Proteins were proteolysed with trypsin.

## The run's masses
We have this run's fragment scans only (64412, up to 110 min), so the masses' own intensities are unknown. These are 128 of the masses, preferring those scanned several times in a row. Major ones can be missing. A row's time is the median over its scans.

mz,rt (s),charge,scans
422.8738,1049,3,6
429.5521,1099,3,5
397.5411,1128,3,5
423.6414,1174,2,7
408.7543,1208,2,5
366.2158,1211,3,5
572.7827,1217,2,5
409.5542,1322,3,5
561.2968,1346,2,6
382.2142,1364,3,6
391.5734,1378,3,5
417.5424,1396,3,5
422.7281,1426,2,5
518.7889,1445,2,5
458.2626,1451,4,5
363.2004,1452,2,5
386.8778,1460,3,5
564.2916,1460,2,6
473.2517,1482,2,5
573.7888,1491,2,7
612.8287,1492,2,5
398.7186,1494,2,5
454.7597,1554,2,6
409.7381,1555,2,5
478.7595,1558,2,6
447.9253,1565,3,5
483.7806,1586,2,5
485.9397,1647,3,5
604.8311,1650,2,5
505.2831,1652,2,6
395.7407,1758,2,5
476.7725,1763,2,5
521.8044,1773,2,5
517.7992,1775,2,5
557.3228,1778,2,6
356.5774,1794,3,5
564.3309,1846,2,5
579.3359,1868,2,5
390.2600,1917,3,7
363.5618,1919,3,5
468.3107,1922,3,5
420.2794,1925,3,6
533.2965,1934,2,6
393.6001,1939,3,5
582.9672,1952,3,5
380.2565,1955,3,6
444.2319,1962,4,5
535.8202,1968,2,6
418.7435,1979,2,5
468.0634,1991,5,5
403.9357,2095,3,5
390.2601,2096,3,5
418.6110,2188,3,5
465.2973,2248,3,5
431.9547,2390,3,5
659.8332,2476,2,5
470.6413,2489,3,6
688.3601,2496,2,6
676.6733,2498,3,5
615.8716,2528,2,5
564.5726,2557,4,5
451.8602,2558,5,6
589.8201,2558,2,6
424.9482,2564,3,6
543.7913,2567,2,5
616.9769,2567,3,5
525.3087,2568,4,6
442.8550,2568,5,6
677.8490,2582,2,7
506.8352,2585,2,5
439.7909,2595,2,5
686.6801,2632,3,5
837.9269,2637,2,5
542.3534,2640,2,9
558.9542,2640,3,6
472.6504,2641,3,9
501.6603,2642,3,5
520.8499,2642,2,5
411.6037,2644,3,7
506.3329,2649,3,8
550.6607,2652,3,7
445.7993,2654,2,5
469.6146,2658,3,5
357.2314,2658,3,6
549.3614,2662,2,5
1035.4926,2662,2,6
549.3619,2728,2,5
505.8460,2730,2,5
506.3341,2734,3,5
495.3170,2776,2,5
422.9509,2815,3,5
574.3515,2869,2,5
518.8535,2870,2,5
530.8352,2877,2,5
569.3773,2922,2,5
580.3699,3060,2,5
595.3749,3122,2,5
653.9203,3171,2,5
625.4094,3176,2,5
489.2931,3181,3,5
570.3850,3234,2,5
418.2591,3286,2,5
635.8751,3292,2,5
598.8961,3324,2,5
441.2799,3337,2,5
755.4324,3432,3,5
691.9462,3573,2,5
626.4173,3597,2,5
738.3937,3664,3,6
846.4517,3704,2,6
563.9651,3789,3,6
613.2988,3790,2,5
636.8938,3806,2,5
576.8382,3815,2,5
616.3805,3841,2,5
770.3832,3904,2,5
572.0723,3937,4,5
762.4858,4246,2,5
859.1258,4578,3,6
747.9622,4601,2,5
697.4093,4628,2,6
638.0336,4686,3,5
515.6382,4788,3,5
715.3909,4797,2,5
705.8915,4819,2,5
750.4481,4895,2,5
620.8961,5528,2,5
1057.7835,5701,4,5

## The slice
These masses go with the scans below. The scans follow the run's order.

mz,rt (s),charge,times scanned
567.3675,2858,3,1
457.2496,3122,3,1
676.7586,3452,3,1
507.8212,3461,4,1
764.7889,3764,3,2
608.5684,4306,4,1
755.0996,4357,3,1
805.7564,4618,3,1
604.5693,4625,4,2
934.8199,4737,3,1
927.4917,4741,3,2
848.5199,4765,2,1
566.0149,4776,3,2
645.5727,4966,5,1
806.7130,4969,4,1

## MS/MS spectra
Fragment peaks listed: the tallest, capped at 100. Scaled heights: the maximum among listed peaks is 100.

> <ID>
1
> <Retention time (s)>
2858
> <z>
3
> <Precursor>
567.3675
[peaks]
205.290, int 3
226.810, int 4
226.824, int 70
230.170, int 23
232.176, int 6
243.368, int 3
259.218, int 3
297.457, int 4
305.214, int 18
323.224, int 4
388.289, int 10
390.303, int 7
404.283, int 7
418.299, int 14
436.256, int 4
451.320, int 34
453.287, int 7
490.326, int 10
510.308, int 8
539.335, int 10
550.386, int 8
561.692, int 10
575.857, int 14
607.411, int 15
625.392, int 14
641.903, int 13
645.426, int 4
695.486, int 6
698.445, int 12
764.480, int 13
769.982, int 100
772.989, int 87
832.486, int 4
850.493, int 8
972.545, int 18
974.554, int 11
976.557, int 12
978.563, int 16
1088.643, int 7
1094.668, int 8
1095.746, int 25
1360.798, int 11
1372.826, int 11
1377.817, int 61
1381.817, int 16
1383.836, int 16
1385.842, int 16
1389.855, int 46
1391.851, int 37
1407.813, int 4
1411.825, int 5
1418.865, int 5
Peptide call: [+304.2071]-LK[+304.2071]ENGVK[+304.2071], 0.75 or [+304.2071]-IK[+304.2071]ENGVK[+304.2071], 0.15
Leucine and isoleucine cannot be told apart here.
Annotated peaks under the best match:
mz,ion
305.214,cleaved tag
390.303,a1
418.299,b1
451.320,y1
490.326,b3++
550.386,y2
561.692,prec-NH3+++
575.857,b5++
607.411,y3
625.392,b6++
641.903,y6++
832.486,y5-H2O
850.493,y5

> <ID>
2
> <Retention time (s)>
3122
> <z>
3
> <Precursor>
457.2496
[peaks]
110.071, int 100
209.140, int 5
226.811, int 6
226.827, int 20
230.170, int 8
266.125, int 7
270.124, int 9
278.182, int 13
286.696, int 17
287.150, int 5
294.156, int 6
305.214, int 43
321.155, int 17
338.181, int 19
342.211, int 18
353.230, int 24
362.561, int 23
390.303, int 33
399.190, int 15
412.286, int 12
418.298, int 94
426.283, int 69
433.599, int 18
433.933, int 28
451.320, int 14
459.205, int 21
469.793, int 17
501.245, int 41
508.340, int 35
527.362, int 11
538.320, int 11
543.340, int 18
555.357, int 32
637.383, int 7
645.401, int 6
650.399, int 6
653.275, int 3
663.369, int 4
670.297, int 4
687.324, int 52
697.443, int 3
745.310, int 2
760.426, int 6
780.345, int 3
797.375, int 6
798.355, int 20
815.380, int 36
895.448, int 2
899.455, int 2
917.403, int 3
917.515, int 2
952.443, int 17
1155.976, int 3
Peptide call: [+304.2071]-IHQWYYR, 0.99
Annotated peaks:
mz,ion
110.071,immonium H
266.125,int. HQ
278.182,b2++
305.214,cleaved tag
321.155,y2-NH3
338.181,y2
342.211,b3++
390.303,a1
418.298,b1
501.245,y3
527.362,a2
555.357,b2
670.297,y4-NH3
687.324,y4
798.355,y5-NH3
815.380,y5
952.443,y6

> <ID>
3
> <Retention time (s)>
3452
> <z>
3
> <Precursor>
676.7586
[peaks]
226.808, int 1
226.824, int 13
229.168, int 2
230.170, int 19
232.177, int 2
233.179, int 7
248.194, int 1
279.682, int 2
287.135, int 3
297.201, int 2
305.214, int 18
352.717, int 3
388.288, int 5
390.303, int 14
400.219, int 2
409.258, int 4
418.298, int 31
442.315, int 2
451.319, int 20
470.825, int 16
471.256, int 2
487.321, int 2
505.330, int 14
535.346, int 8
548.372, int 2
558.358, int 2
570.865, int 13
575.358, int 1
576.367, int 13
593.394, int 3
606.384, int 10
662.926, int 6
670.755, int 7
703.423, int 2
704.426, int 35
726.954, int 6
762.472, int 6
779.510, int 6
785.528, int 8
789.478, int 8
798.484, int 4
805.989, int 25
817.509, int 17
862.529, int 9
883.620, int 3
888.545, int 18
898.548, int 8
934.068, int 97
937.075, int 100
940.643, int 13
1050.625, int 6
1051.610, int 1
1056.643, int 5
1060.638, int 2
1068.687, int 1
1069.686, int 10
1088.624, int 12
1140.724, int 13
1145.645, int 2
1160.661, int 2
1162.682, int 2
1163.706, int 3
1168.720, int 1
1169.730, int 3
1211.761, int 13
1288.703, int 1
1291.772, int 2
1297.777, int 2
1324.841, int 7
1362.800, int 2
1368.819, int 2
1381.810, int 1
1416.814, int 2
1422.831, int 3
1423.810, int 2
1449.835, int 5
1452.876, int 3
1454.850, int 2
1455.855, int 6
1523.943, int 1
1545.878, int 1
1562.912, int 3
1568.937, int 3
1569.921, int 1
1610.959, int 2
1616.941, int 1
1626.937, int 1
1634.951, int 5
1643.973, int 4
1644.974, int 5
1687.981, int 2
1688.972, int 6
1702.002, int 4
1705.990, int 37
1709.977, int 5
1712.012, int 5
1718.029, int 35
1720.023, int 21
Peptide call: [+304.2071]-ISAQLAAEGK[+304.2071]K[+304.2071], 0.99
Annotated peaks:
mz,ion
287.135,int. SAQ
305.214,cleaved tag
390.303,a1
400.219,int. SAQL
418.298,b1
442.315,y2++
451.319,y1
470.825,y3++
487.321,b2-H2O
505.330,b2
535.346,y4++
548.372,a3
558.358,b3-H2O
570.865,y5++
576.367,b3
606.384,y6++
662.926,y7++
670.755,prec-H2O+++
704.426,b4
726.954,y8++
762.472,y9++
789.478,b10++
805.989,y10++
817.509,b5
883.620,y2
888.545,b6
940.643,y3
1060.638,a8
1069.686,y4
1088.624,b8
1140.724,y5
1145.645,b9
1211.761,y6
1324.841,y7
1523.943,y9
1610.959,y10

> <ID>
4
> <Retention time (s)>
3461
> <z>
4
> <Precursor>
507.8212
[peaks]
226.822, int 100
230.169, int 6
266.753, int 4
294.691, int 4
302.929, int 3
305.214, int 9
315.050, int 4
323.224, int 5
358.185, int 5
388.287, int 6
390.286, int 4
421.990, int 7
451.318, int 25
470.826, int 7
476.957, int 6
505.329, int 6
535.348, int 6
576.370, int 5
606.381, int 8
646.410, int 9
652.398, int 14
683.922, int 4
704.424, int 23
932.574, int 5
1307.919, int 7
The same neutral mass as scan 3, at another charge and at about the same time. Shared peaks include that scan's b2, b3, b4, y1, y3++, y4++ and y6++.
Peptide call: [+304.2071]-ISAQLAAEGK[+304.2071]K[+304.2071], 0.99
Annotated peaks:
mz,ion
305.214,cleaved tag
451.318,y1
470.826,y3++
505.329,b2
535.348,y4++
576.370,b3
606.381,y6++
704.424,b4

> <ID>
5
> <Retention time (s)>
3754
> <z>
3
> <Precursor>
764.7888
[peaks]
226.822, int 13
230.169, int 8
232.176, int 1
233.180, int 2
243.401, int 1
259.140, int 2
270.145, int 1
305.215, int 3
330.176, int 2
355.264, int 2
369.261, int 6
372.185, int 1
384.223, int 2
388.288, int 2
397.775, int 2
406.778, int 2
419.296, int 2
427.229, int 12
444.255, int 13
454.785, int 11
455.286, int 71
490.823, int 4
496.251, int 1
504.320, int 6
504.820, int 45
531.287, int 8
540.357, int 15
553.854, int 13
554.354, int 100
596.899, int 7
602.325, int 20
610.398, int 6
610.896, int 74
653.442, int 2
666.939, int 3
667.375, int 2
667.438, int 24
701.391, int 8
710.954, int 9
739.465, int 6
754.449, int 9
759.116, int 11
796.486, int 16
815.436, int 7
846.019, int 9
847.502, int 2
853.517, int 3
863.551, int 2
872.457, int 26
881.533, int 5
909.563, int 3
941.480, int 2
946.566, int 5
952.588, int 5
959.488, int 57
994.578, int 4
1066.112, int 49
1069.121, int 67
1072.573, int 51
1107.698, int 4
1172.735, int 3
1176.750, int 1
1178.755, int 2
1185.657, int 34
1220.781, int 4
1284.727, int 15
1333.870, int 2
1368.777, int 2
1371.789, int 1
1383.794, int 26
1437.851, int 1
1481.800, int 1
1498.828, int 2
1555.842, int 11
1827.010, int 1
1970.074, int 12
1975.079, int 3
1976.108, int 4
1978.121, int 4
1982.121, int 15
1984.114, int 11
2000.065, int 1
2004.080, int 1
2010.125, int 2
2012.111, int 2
Peptide call: [+304.2071]-K[+304.2071]GDVVILSGNVASPATR, 0.99
Annotated peaks:
mz,ion
259.140,y2-NH3
270.145,int. PAT
305.215,cleaved tag
330.176,y3-NH3
369.261,b1++
372.185,int. LSGN
397.775,b2++
427.229,y4-NH3
444.255,y4
455.286,b3++
504.820,b4++
531.287,y5
554.354,b5++
602.325,y6
610.896,b6++
667.438,b7++
701.391,y7
710.954,b8++
739.465,b9++
759.116,prec-NH3+++
796.486,b10++
815.436,y8
846.019,b11++
872.457,y9
881.533,b12++
909.563,b3
941.480,y10-H2O
959.488,y10
1072.573,y11
1107.698,b5
1185.657,y12
1220.781,b6
1284.727,y13
1333.870,b7
1383.794,y14
1481.800,y15-NH3
1498.828,y15
1555.842,y16

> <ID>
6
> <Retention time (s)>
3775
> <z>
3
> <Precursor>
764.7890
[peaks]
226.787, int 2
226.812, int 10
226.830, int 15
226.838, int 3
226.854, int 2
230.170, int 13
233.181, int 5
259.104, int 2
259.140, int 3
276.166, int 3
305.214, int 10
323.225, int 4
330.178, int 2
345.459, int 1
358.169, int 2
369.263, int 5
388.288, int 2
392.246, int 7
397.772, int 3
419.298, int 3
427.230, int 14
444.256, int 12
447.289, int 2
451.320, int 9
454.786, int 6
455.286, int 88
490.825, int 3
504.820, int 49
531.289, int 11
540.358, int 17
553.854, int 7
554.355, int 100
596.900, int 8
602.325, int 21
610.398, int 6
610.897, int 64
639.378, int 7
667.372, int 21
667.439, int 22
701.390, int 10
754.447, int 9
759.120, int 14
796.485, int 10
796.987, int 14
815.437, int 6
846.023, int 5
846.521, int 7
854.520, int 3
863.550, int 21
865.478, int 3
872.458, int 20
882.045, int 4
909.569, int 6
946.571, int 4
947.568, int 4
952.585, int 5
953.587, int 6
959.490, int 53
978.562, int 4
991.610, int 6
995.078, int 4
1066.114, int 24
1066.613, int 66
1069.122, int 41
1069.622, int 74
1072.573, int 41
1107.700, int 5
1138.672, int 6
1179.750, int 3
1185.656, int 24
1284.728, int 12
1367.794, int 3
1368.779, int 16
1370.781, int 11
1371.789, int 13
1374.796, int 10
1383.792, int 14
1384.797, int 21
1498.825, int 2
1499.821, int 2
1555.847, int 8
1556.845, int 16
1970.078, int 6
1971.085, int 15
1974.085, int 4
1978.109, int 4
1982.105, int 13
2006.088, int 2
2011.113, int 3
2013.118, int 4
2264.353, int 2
The same precursor as scan 5 and at about the same time. Shared peaks include that scan's y9, y10, y11, y12, y13, y14, y15 and y16.
Peptide call: [+304.2071]-K[+304.2071]GDVVILSGNVASPATR, 0.99
Annotated peaks:
mz,ion
259.104,int. SGN
259.140,y2-NH3
276.166,y2
305.214,cleaved tag
330.178,y3-NH3
369.263,b1++
397.772,b2++
427.230,y4-NH3
444.256,y4
455.286,b3++
504.820,b4++
531.289,y5
554.355,b5++
602.325,y6
610.897,b6++
667.439,b7++
701.390,y7
759.120,prec-NH3+++
796.485,b10++
796.987,b10++ M+1
815.437,y8
846.023,b11++
846.521,b11++ M+1
872.458,y9
909.569,b3
959.490,y10
991.610,b4-NH3
1072.573,y11
1107.700,b5
1185.656,y12
1284.728,y13
1383.792,y14
1384.797,y14 M+1
1498.825,y15
1499.821,y15 M+1
1555.847,y16
Apparently also in the isolation window: [+304.2071]-SFGAPTITK[+304.2071], charge 2, m/z 765.46; its peaks: y1 451.320, b4 667.372, y5 863.550, b6 865.478, b7 978.562, y8 1138.672

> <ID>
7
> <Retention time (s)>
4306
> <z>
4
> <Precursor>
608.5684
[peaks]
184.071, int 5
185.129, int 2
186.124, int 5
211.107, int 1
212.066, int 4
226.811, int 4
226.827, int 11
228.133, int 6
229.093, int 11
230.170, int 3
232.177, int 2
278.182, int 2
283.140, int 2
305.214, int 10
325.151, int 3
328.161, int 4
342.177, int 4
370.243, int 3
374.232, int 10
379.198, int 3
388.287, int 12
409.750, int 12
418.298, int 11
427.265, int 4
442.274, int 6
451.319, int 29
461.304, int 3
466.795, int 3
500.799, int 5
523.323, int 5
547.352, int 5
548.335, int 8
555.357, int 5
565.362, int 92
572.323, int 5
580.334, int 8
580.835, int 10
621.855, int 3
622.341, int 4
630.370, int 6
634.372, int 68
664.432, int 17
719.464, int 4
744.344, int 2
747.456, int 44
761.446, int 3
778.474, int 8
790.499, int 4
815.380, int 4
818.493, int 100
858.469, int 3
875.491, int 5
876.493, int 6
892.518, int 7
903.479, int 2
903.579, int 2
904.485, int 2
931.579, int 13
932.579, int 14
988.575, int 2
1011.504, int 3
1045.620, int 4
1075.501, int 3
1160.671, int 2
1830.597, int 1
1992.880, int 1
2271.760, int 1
Peptide call: [+304.2071]-HILANFENLPVAGEYM[+15.9949]HR, 0.90
Annotated peaks:
mz,ion
278.182,b2++
305.214,cleaved tag
370.243,b4++
427.265,b5++
442.274,b1
500.799,b6++
555.357,b2
622.341,b8++
744.344,y6-CH4SO
815.380,y7-CH4SO
1011.504,y9-CH4SO
1075.501,y9
Apparently also in the isolation window: [+304.2071]-LTDLAINNVNK[+304.2071], charge 3, m/z 608.37; its peaks: y1 451.319, y2 565.362, b3 634.372, y3 664.432, b4 747.456, y4 778.474, b5 818.493, y5 892.518, b6 931.579, b7 1045.620

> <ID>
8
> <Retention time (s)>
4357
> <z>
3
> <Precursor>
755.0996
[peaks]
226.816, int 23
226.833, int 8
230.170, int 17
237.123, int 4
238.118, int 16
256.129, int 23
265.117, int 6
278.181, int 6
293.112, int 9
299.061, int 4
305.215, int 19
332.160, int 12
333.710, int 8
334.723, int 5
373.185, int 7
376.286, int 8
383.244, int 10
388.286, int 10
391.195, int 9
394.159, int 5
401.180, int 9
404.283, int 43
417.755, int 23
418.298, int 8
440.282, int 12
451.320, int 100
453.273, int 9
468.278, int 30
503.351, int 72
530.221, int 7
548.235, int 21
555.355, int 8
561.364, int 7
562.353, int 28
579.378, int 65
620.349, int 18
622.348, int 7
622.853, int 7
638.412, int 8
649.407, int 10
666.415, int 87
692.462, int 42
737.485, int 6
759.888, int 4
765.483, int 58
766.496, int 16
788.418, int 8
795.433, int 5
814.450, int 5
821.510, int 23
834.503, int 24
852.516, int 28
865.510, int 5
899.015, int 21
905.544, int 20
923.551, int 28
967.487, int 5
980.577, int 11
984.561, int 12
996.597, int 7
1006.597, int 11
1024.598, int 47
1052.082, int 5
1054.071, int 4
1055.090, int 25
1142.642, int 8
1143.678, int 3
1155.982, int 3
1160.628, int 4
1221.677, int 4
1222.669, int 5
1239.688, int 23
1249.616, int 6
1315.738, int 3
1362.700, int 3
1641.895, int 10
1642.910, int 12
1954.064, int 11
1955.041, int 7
Peptide call: [+304.2071]-VVYVSATPGTYELQK[+304.2071], 0.99
Annotated peaks:
mz,ion
237.123,int. TY-CO
238.118,int. TPG-H2O
256.129,int. TPG
265.117,int. TY
293.112,int. YE
305.215,cleaved tag
376.286,a1
394.159,int. TYE
404.283,b1
451.320,y1
503.351,b2
548.235,int. PGTYE
561.364,y2-H2O
562.353,y2-NH3
579.378,y2
620.349,y8++
666.415,b3
692.462,y3
737.485,a4
765.483,b4
821.510,y4
834.503,b5-H2O
852.516,b5
905.544,b6-H2O
923.551,b6
984.561,y5
1006.597,b7-H2O
1024.598,b7
1142.642,y7
1221.677,y8-H2O
1222.669,y8-NH3
1239.688,y8

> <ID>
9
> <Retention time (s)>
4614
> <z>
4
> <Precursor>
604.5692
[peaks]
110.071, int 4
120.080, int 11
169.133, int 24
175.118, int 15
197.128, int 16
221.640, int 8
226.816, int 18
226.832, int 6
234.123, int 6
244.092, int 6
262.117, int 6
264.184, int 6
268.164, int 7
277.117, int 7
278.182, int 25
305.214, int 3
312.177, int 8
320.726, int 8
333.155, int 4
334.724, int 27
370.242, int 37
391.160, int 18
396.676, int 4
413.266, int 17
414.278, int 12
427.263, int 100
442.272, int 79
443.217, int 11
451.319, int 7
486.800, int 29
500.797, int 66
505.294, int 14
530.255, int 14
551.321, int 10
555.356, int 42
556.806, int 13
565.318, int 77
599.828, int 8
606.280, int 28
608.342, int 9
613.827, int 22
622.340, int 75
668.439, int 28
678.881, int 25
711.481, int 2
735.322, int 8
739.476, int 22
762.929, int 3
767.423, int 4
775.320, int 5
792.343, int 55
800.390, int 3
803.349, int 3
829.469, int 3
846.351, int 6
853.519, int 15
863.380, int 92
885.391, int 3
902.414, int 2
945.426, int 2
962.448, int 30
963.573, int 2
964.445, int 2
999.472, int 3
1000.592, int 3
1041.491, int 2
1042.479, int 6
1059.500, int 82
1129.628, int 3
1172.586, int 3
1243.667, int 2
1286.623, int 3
Against scan 7, this peptide measures about 16.00 Da lighter. Shared peaks include that scan's b1, b2, b2++, b4++, b5++, b6++ and b8++. Moved by the same mass: that scan's y9 to 1059.500.
Peptide call: [+304.2071]-HILANFENLPVAGEYMHR, 0.99
Annotated peaks:
mz,ion
110.071,immonium H
120.080,immonium F
169.133,int. PV-CO
175.118,y1
197.128,int. PV
221.640,b1++
234.123,int. NF-CO
244.092,int. EN
262.117,int. NF
268.164,int. PVA
277.117,int. FE
278.182,b2++
305.214,cleaved tag
312.177,y2
333.155,int. ANF
334.724,b3++
370.242,b4++
391.160,int. NFE
396.676,y6++
414.278,a1
427.263,b5++
442.272,b1
443.217,y3
500.797,b6++
530.255,y9++
555.356,b2
556.806,b7-NH3++
565.318,b7++
606.280,y4
613.827,b8-NH3++
622.340,b8++
668.439,b3
678.881,b9++
711.481,a4
735.322,y5
739.476,b4
775.320,y6-NH3
792.343,y6
846.351,y7-NH3
853.519,b5
863.380,y7
945.426,y8-NH3
962.448,y8
1000.592,b6
1041.491,y9-H2O
1042.479,y9-NH3
1059.500,y9
1129.628,b7
1172.586,y10
1243.667,b8
1286.623,y11

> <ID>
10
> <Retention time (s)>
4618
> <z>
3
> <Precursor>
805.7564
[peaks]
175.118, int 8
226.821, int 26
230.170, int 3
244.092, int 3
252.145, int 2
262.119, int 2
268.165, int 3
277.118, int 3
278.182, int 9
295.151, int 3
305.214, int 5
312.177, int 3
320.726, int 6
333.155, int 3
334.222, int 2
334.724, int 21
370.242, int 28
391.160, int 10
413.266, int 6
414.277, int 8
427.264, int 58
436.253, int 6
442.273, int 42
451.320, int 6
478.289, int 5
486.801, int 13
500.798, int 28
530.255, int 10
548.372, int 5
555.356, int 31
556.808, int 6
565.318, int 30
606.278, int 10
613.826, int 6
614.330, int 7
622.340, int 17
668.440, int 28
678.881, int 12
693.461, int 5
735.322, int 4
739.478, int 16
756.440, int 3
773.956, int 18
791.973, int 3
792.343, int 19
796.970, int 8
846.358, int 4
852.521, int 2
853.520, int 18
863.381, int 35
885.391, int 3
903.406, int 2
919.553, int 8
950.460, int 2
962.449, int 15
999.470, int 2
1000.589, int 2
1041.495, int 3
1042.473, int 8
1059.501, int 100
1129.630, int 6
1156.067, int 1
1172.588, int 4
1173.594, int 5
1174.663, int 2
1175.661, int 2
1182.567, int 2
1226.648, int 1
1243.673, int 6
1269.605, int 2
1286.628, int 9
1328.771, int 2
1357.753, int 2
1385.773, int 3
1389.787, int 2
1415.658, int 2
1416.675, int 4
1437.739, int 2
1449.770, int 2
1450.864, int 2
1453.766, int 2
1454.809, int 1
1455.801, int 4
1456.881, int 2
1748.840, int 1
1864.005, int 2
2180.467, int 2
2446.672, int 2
Same neutral mass as scan 9, at another charge and at about the same time. The peaks in common include scan 9's y5, y6, y7, y8, y9, y9++, y10 and y11.
Peptide call: [+304.2071]-HILANFENLPVAGEYMHR, 0.99
Annotated peaks:
mz,ion
175.118,y1
244.092,int. EN
262.119,int. NF
268.165,int. PVA
277.118,int. FE
278.182,b2++
295.151,y2-NH3
305.214,cleaved tag
312.177,y2
333.155,int. ANF
334.724,b3++
370.242,b4++
391.160,int. NFE
414.277,a1
427.264,b5++
442.273,b1
500.798,b6++
530.255,y9++
555.356,b2
556.808,b7-NH3++
565.318,b7++
606.278,y4
613.826,b8-NH3++
614.330,b8-NH3++ M+1
622.340,b8++
668.440,b3
678.881,b9++
735.322,y5
739.478,b4
792.343,y6
846.358,y7-NH3
853.520,b5
863.381,y7
962.449,y8
1000.589,b6
1041.495,y9-H2O
1042.473,y9-NH3
1059.501,y9
1129.630,b7
1172.588,y10
1173.594,y10 M+1
1226.648,b8-NH3
1243.673,b8
1269.605,y11-NH3
1286.628,y11
1415.658,y12

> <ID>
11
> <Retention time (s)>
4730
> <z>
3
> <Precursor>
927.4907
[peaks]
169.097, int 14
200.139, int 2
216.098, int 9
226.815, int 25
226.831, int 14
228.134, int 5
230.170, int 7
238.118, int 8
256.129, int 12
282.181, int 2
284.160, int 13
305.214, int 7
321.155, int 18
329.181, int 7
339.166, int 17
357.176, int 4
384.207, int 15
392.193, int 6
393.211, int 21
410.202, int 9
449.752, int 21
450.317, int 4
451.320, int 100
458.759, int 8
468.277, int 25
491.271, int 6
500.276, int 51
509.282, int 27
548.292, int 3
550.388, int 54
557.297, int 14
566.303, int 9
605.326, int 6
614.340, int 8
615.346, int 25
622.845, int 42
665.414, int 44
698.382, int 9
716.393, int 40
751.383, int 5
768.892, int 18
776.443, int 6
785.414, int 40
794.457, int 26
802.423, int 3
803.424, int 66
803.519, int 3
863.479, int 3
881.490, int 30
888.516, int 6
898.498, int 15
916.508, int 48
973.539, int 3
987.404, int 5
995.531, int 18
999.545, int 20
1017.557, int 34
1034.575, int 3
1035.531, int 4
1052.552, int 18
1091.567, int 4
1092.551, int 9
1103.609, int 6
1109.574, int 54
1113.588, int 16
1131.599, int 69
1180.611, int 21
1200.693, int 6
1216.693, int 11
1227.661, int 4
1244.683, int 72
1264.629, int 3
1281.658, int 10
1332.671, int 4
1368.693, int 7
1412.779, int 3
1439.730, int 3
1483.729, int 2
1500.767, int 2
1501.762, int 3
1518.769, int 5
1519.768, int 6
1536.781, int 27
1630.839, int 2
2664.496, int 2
Peptide call: [+304.2071]-YFTSLTNLPASTAGGNSEDVK[+304.2071], 0.99
Annotated peaks:
mz,ion
169.097,int. PA
200.139,int. NL-CO
216.098,int. TN
228.134,int. NL
238.118,int. PAS-H2O
256.129,int. PAS
282.181,int. LPA
305.214,cleaved tag
329.181,int. LTN
357.176,int. PAST
451.320,y1
468.277,b1
550.388,y2
615.346,b2
665.414,y3
698.382,b3-H2O
716.393,b3
768.892,y13++
776.443,y4-H2O
785.414,b4-H2O
794.457,y4
803.424,b4
863.479,y5-H2O
881.490,y5
888.516,a5
898.498,b5-H2O
916.508,b5
995.531,y6
999.545,b6-H2O
1017.557,b6
1035.531,y7-NH3
1052.552,y7
1091.567,y8-H2O
1092.551,y8-NH3
1103.609,a7
1109.574,y8
1113.588,b7-H2O
1131.599,b7
1180.611,y9
1216.693,a8
1227.661,b8-NH3
1244.683,b8
1264.629,y10-NH3
1281.658,y10
1368.693,y11
1412.779,b10
1439.730,y12
1518.769,y13-H2O
1519.768,y13-NH3
1536.781,y13

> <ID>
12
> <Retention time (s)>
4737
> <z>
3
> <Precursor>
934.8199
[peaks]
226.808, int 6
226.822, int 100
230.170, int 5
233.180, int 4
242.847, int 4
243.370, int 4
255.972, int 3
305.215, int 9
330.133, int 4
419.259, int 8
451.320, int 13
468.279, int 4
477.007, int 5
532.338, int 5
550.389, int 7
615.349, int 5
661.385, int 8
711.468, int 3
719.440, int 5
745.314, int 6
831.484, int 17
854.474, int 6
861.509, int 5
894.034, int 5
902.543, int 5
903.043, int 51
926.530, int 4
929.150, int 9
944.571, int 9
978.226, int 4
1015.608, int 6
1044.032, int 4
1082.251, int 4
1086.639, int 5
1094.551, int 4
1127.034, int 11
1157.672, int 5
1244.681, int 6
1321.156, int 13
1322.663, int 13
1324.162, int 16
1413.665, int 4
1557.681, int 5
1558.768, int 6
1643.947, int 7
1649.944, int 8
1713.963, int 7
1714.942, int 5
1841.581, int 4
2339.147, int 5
Peptide call: [+304.2071]-YFTSLTNLPASTAGGNSEDVK[+304.2071] + a sodium ion in place of a proton (+21.982 Da) (site open), 0.40 or anything else, 0.60
Annotated peaks:
mz,ion
305.215,cleaved tag
451.320,y1
468.279,b1
550.389,y2
615.349,b2
929.150,prec-NH3+++
1044.032,y18++
1094.551,y19++
1244.681,b8
1558.768,y13

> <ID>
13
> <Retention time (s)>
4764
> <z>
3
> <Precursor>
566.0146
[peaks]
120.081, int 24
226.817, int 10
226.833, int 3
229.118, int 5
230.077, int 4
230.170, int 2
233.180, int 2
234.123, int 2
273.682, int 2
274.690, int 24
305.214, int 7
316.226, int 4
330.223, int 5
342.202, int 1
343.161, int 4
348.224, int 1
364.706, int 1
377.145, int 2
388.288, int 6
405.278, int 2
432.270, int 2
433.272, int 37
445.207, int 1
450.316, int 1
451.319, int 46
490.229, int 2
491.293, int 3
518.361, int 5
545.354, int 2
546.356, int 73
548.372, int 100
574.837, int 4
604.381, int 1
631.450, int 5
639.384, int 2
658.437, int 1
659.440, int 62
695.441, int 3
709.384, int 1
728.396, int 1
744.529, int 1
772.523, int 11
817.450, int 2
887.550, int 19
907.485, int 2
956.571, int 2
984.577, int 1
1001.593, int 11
Peptide call: [+304.2071]-QLIIDNFPK[+304.2071], 0.99
Annotated peaks:
mz,ion
120.081,immonium F
229.118,int. ID
230.077,int. DN
274.690,y2++
305.214,cleaved tag
342.202,int. IID
343.161,int. IDN
348.224,y3++
377.145,int. DNF
405.278,a1
433.272,b1
451.319,y1
490.229,int. IDNF
518.361,a2
546.356,b2
548.372,y2
631.450,a3
659.440,b3
695.441,y3
744.529,a4
772.523,b4
887.550,b5
907.485,y5-NH3
1001.593,b6

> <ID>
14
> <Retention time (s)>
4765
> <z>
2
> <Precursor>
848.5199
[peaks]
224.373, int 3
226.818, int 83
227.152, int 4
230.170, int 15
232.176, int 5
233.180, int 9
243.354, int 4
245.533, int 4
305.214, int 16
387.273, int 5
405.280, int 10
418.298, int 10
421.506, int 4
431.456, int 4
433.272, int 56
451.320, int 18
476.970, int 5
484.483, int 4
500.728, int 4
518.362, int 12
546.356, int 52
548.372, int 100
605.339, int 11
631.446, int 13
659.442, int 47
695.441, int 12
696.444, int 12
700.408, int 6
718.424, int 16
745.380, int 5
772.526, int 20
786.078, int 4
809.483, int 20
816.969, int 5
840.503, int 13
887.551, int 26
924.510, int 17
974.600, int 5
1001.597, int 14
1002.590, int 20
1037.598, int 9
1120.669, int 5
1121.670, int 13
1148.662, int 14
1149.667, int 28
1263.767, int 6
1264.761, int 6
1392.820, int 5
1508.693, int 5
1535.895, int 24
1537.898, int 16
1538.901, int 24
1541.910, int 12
The same neutral mass as scan 13, in a different charge state and at about the same time. The peaks in common include that scan's b2, b3, b4, b5, b6, y1, y2 and y3.
Peptide call: [+304.2071]-QLIIDNFPK[+304.2071], 0.99
Annotated peaks:
mz,ion
305.214,cleaved tag
405.280,a1
433.272,b1
451.320,y1
518.362,a2
546.356,b2
548.372,y2
631.446,a3
659.442,b3
695.441,y3
772.526,b4
809.483,y4
887.551,b5
924.510,y5
1001.597,b6
1037.598,y6
1120.669,a7
1148.662,b7
1263.767,y8
1264.761,y8 M+1

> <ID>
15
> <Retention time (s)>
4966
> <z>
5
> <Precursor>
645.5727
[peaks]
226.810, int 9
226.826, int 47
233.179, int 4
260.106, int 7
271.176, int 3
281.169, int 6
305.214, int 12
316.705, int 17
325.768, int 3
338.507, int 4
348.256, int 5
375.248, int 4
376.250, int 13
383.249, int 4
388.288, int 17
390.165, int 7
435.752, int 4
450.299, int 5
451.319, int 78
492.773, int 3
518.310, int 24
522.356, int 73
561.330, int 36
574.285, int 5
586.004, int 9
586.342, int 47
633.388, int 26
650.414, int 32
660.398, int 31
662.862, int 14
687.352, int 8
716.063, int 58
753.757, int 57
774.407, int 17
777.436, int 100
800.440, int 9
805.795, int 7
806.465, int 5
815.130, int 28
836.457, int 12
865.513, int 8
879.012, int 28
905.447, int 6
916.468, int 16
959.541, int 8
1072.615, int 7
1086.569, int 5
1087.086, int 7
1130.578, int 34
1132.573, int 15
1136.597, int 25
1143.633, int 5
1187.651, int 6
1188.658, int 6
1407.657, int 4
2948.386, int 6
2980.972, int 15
Peptide call: [+304.2071]-AGQVLGELDHK[+304.2071]PYEIALMQAK[+304.2071], 0.99
Annotated peaks:
mz,ion
260.106,int. MQ
305.214,cleaved tag
348.256,a1
376.250,b1
390.165,int. PYE
451.319,y1
522.356,y2
561.330,b3
574.285,int. PYEIA
586.342,b11+++
633.388,y3-NH3
650.414,y3
660.398,b4
662.862,b10++
716.063,b14+++
753.757,b15+++
777.436,b16+++
815.130,b17+++
879.012,b11++
959.541,b7
1187.651,b9
1188.658,y15-H2O++
Apparently also in the isolation window: [+304.2071]-APWDMVLR, charge 2, m/z 646.36; its peaks: y4 518.310, b4 774.407, b5 905.447, y7 916.468

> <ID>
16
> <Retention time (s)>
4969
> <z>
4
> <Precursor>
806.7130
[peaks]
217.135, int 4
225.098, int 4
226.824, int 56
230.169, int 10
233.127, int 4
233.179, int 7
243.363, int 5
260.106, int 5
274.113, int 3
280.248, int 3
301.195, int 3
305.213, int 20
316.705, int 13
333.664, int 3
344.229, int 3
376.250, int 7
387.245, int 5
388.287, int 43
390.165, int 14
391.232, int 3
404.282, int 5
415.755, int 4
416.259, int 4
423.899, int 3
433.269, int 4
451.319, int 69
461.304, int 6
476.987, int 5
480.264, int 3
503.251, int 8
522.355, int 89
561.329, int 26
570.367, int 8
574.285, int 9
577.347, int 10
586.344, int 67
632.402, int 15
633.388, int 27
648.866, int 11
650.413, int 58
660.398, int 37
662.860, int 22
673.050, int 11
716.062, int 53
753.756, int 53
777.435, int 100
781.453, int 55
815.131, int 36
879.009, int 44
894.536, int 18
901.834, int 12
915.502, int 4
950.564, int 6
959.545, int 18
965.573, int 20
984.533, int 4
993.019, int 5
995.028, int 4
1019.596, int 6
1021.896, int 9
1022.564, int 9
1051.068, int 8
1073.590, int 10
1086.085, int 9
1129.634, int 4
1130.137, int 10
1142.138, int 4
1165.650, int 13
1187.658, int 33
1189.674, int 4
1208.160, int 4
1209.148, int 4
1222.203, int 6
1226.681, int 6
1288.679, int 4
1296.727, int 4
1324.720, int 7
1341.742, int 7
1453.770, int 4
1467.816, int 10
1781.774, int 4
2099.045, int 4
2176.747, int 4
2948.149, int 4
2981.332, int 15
Same neutral mass as scan 15, in a different charge state and at about the same time. Recurring here: that scan's b11+++, b14+++, b15+++, b16+++, b17+++, y1, y2 and y3.
Peptide call: [+304.2071]-AGQVLGELDHK[+304.2071]PYEIALMQAK[+304.2071], 0.99
Annotated peaks:
mz,ion
260.106,int. MQ
305.213,cleaved tag
376.250,b1
390.165,int. PYE
391.232,y4++
433.269,b2
451.319,y1
503.251,int. PYEI
522.355,y2
561.329,b3
570.367,int. HK[+304.2071]
574.285,int. PYEIA
586.344,b11+++
632.402,y3-H2O
633.388,y3-NH3
650.413,y3
660.398,b4
662.860,b10++
673.050,b13+++
716.062,b14+++
753.756,b15+++
777.435,b16+++
781.453,y4
815.131,b17+++
879.009,b11++
894.536,y5
950.564,y11++
959.545,b7
965.573,y6
1073.590,b14++
1130.137,b15++
1165.650,b16++
1187.658,b9
1222.203,b17++
1296.727,a10
1324.720,b10
1467.816,y10

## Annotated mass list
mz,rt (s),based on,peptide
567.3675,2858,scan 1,[+304.2071]-LK[+304.2071]ENGVK[+304.2071] (I or L uncertain)
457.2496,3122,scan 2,[+304.2071]-IHQWYYR
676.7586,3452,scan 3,[+304.2071]-ISAQLAAEGK[+304.2071]K[+304.2071]
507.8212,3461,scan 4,[+304.2071]-ISAQLAAEGK[+304.2071]K[+304.2071]
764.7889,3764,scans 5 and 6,[+304.2071]-K[+304.2071]GDVVILSGNVASPATR
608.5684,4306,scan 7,[+304.2071]-HILANFENLPVAGEYM[+15.9949]HR
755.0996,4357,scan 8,[+304.2071]-VVYVSATPGTYELQK[+304.2071]
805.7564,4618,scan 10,[+304.2071]-HILANFENLPVAGEYMHR
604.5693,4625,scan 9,[+304.2071]-HILANFENLPVAGEYMHR
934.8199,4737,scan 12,"[+304.2071]-YFTSLTNLPASTAGGNSEDVK[+304.2071] and a sodium ion in place of a proton (+21.982 Da), position not fixed by the fragments (only a guess)"
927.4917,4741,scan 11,[+304.2071]-YFTSLTNLPASTAGGNSEDVK[+304.2071]
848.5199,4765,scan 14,[+304.2071]-QLIIDNFPK[+304.2071]
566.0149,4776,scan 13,[+304.2071]-QLIIDNFPK[+304.2071]
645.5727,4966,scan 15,[+304.2071]-AGQVLGELDHK[+304.2071]PYEIALMQAK[+304.2071]
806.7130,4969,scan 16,[+304.2071]-AGQVLGELDHK[+304.2071]PYEIALMQAK[+304.2071]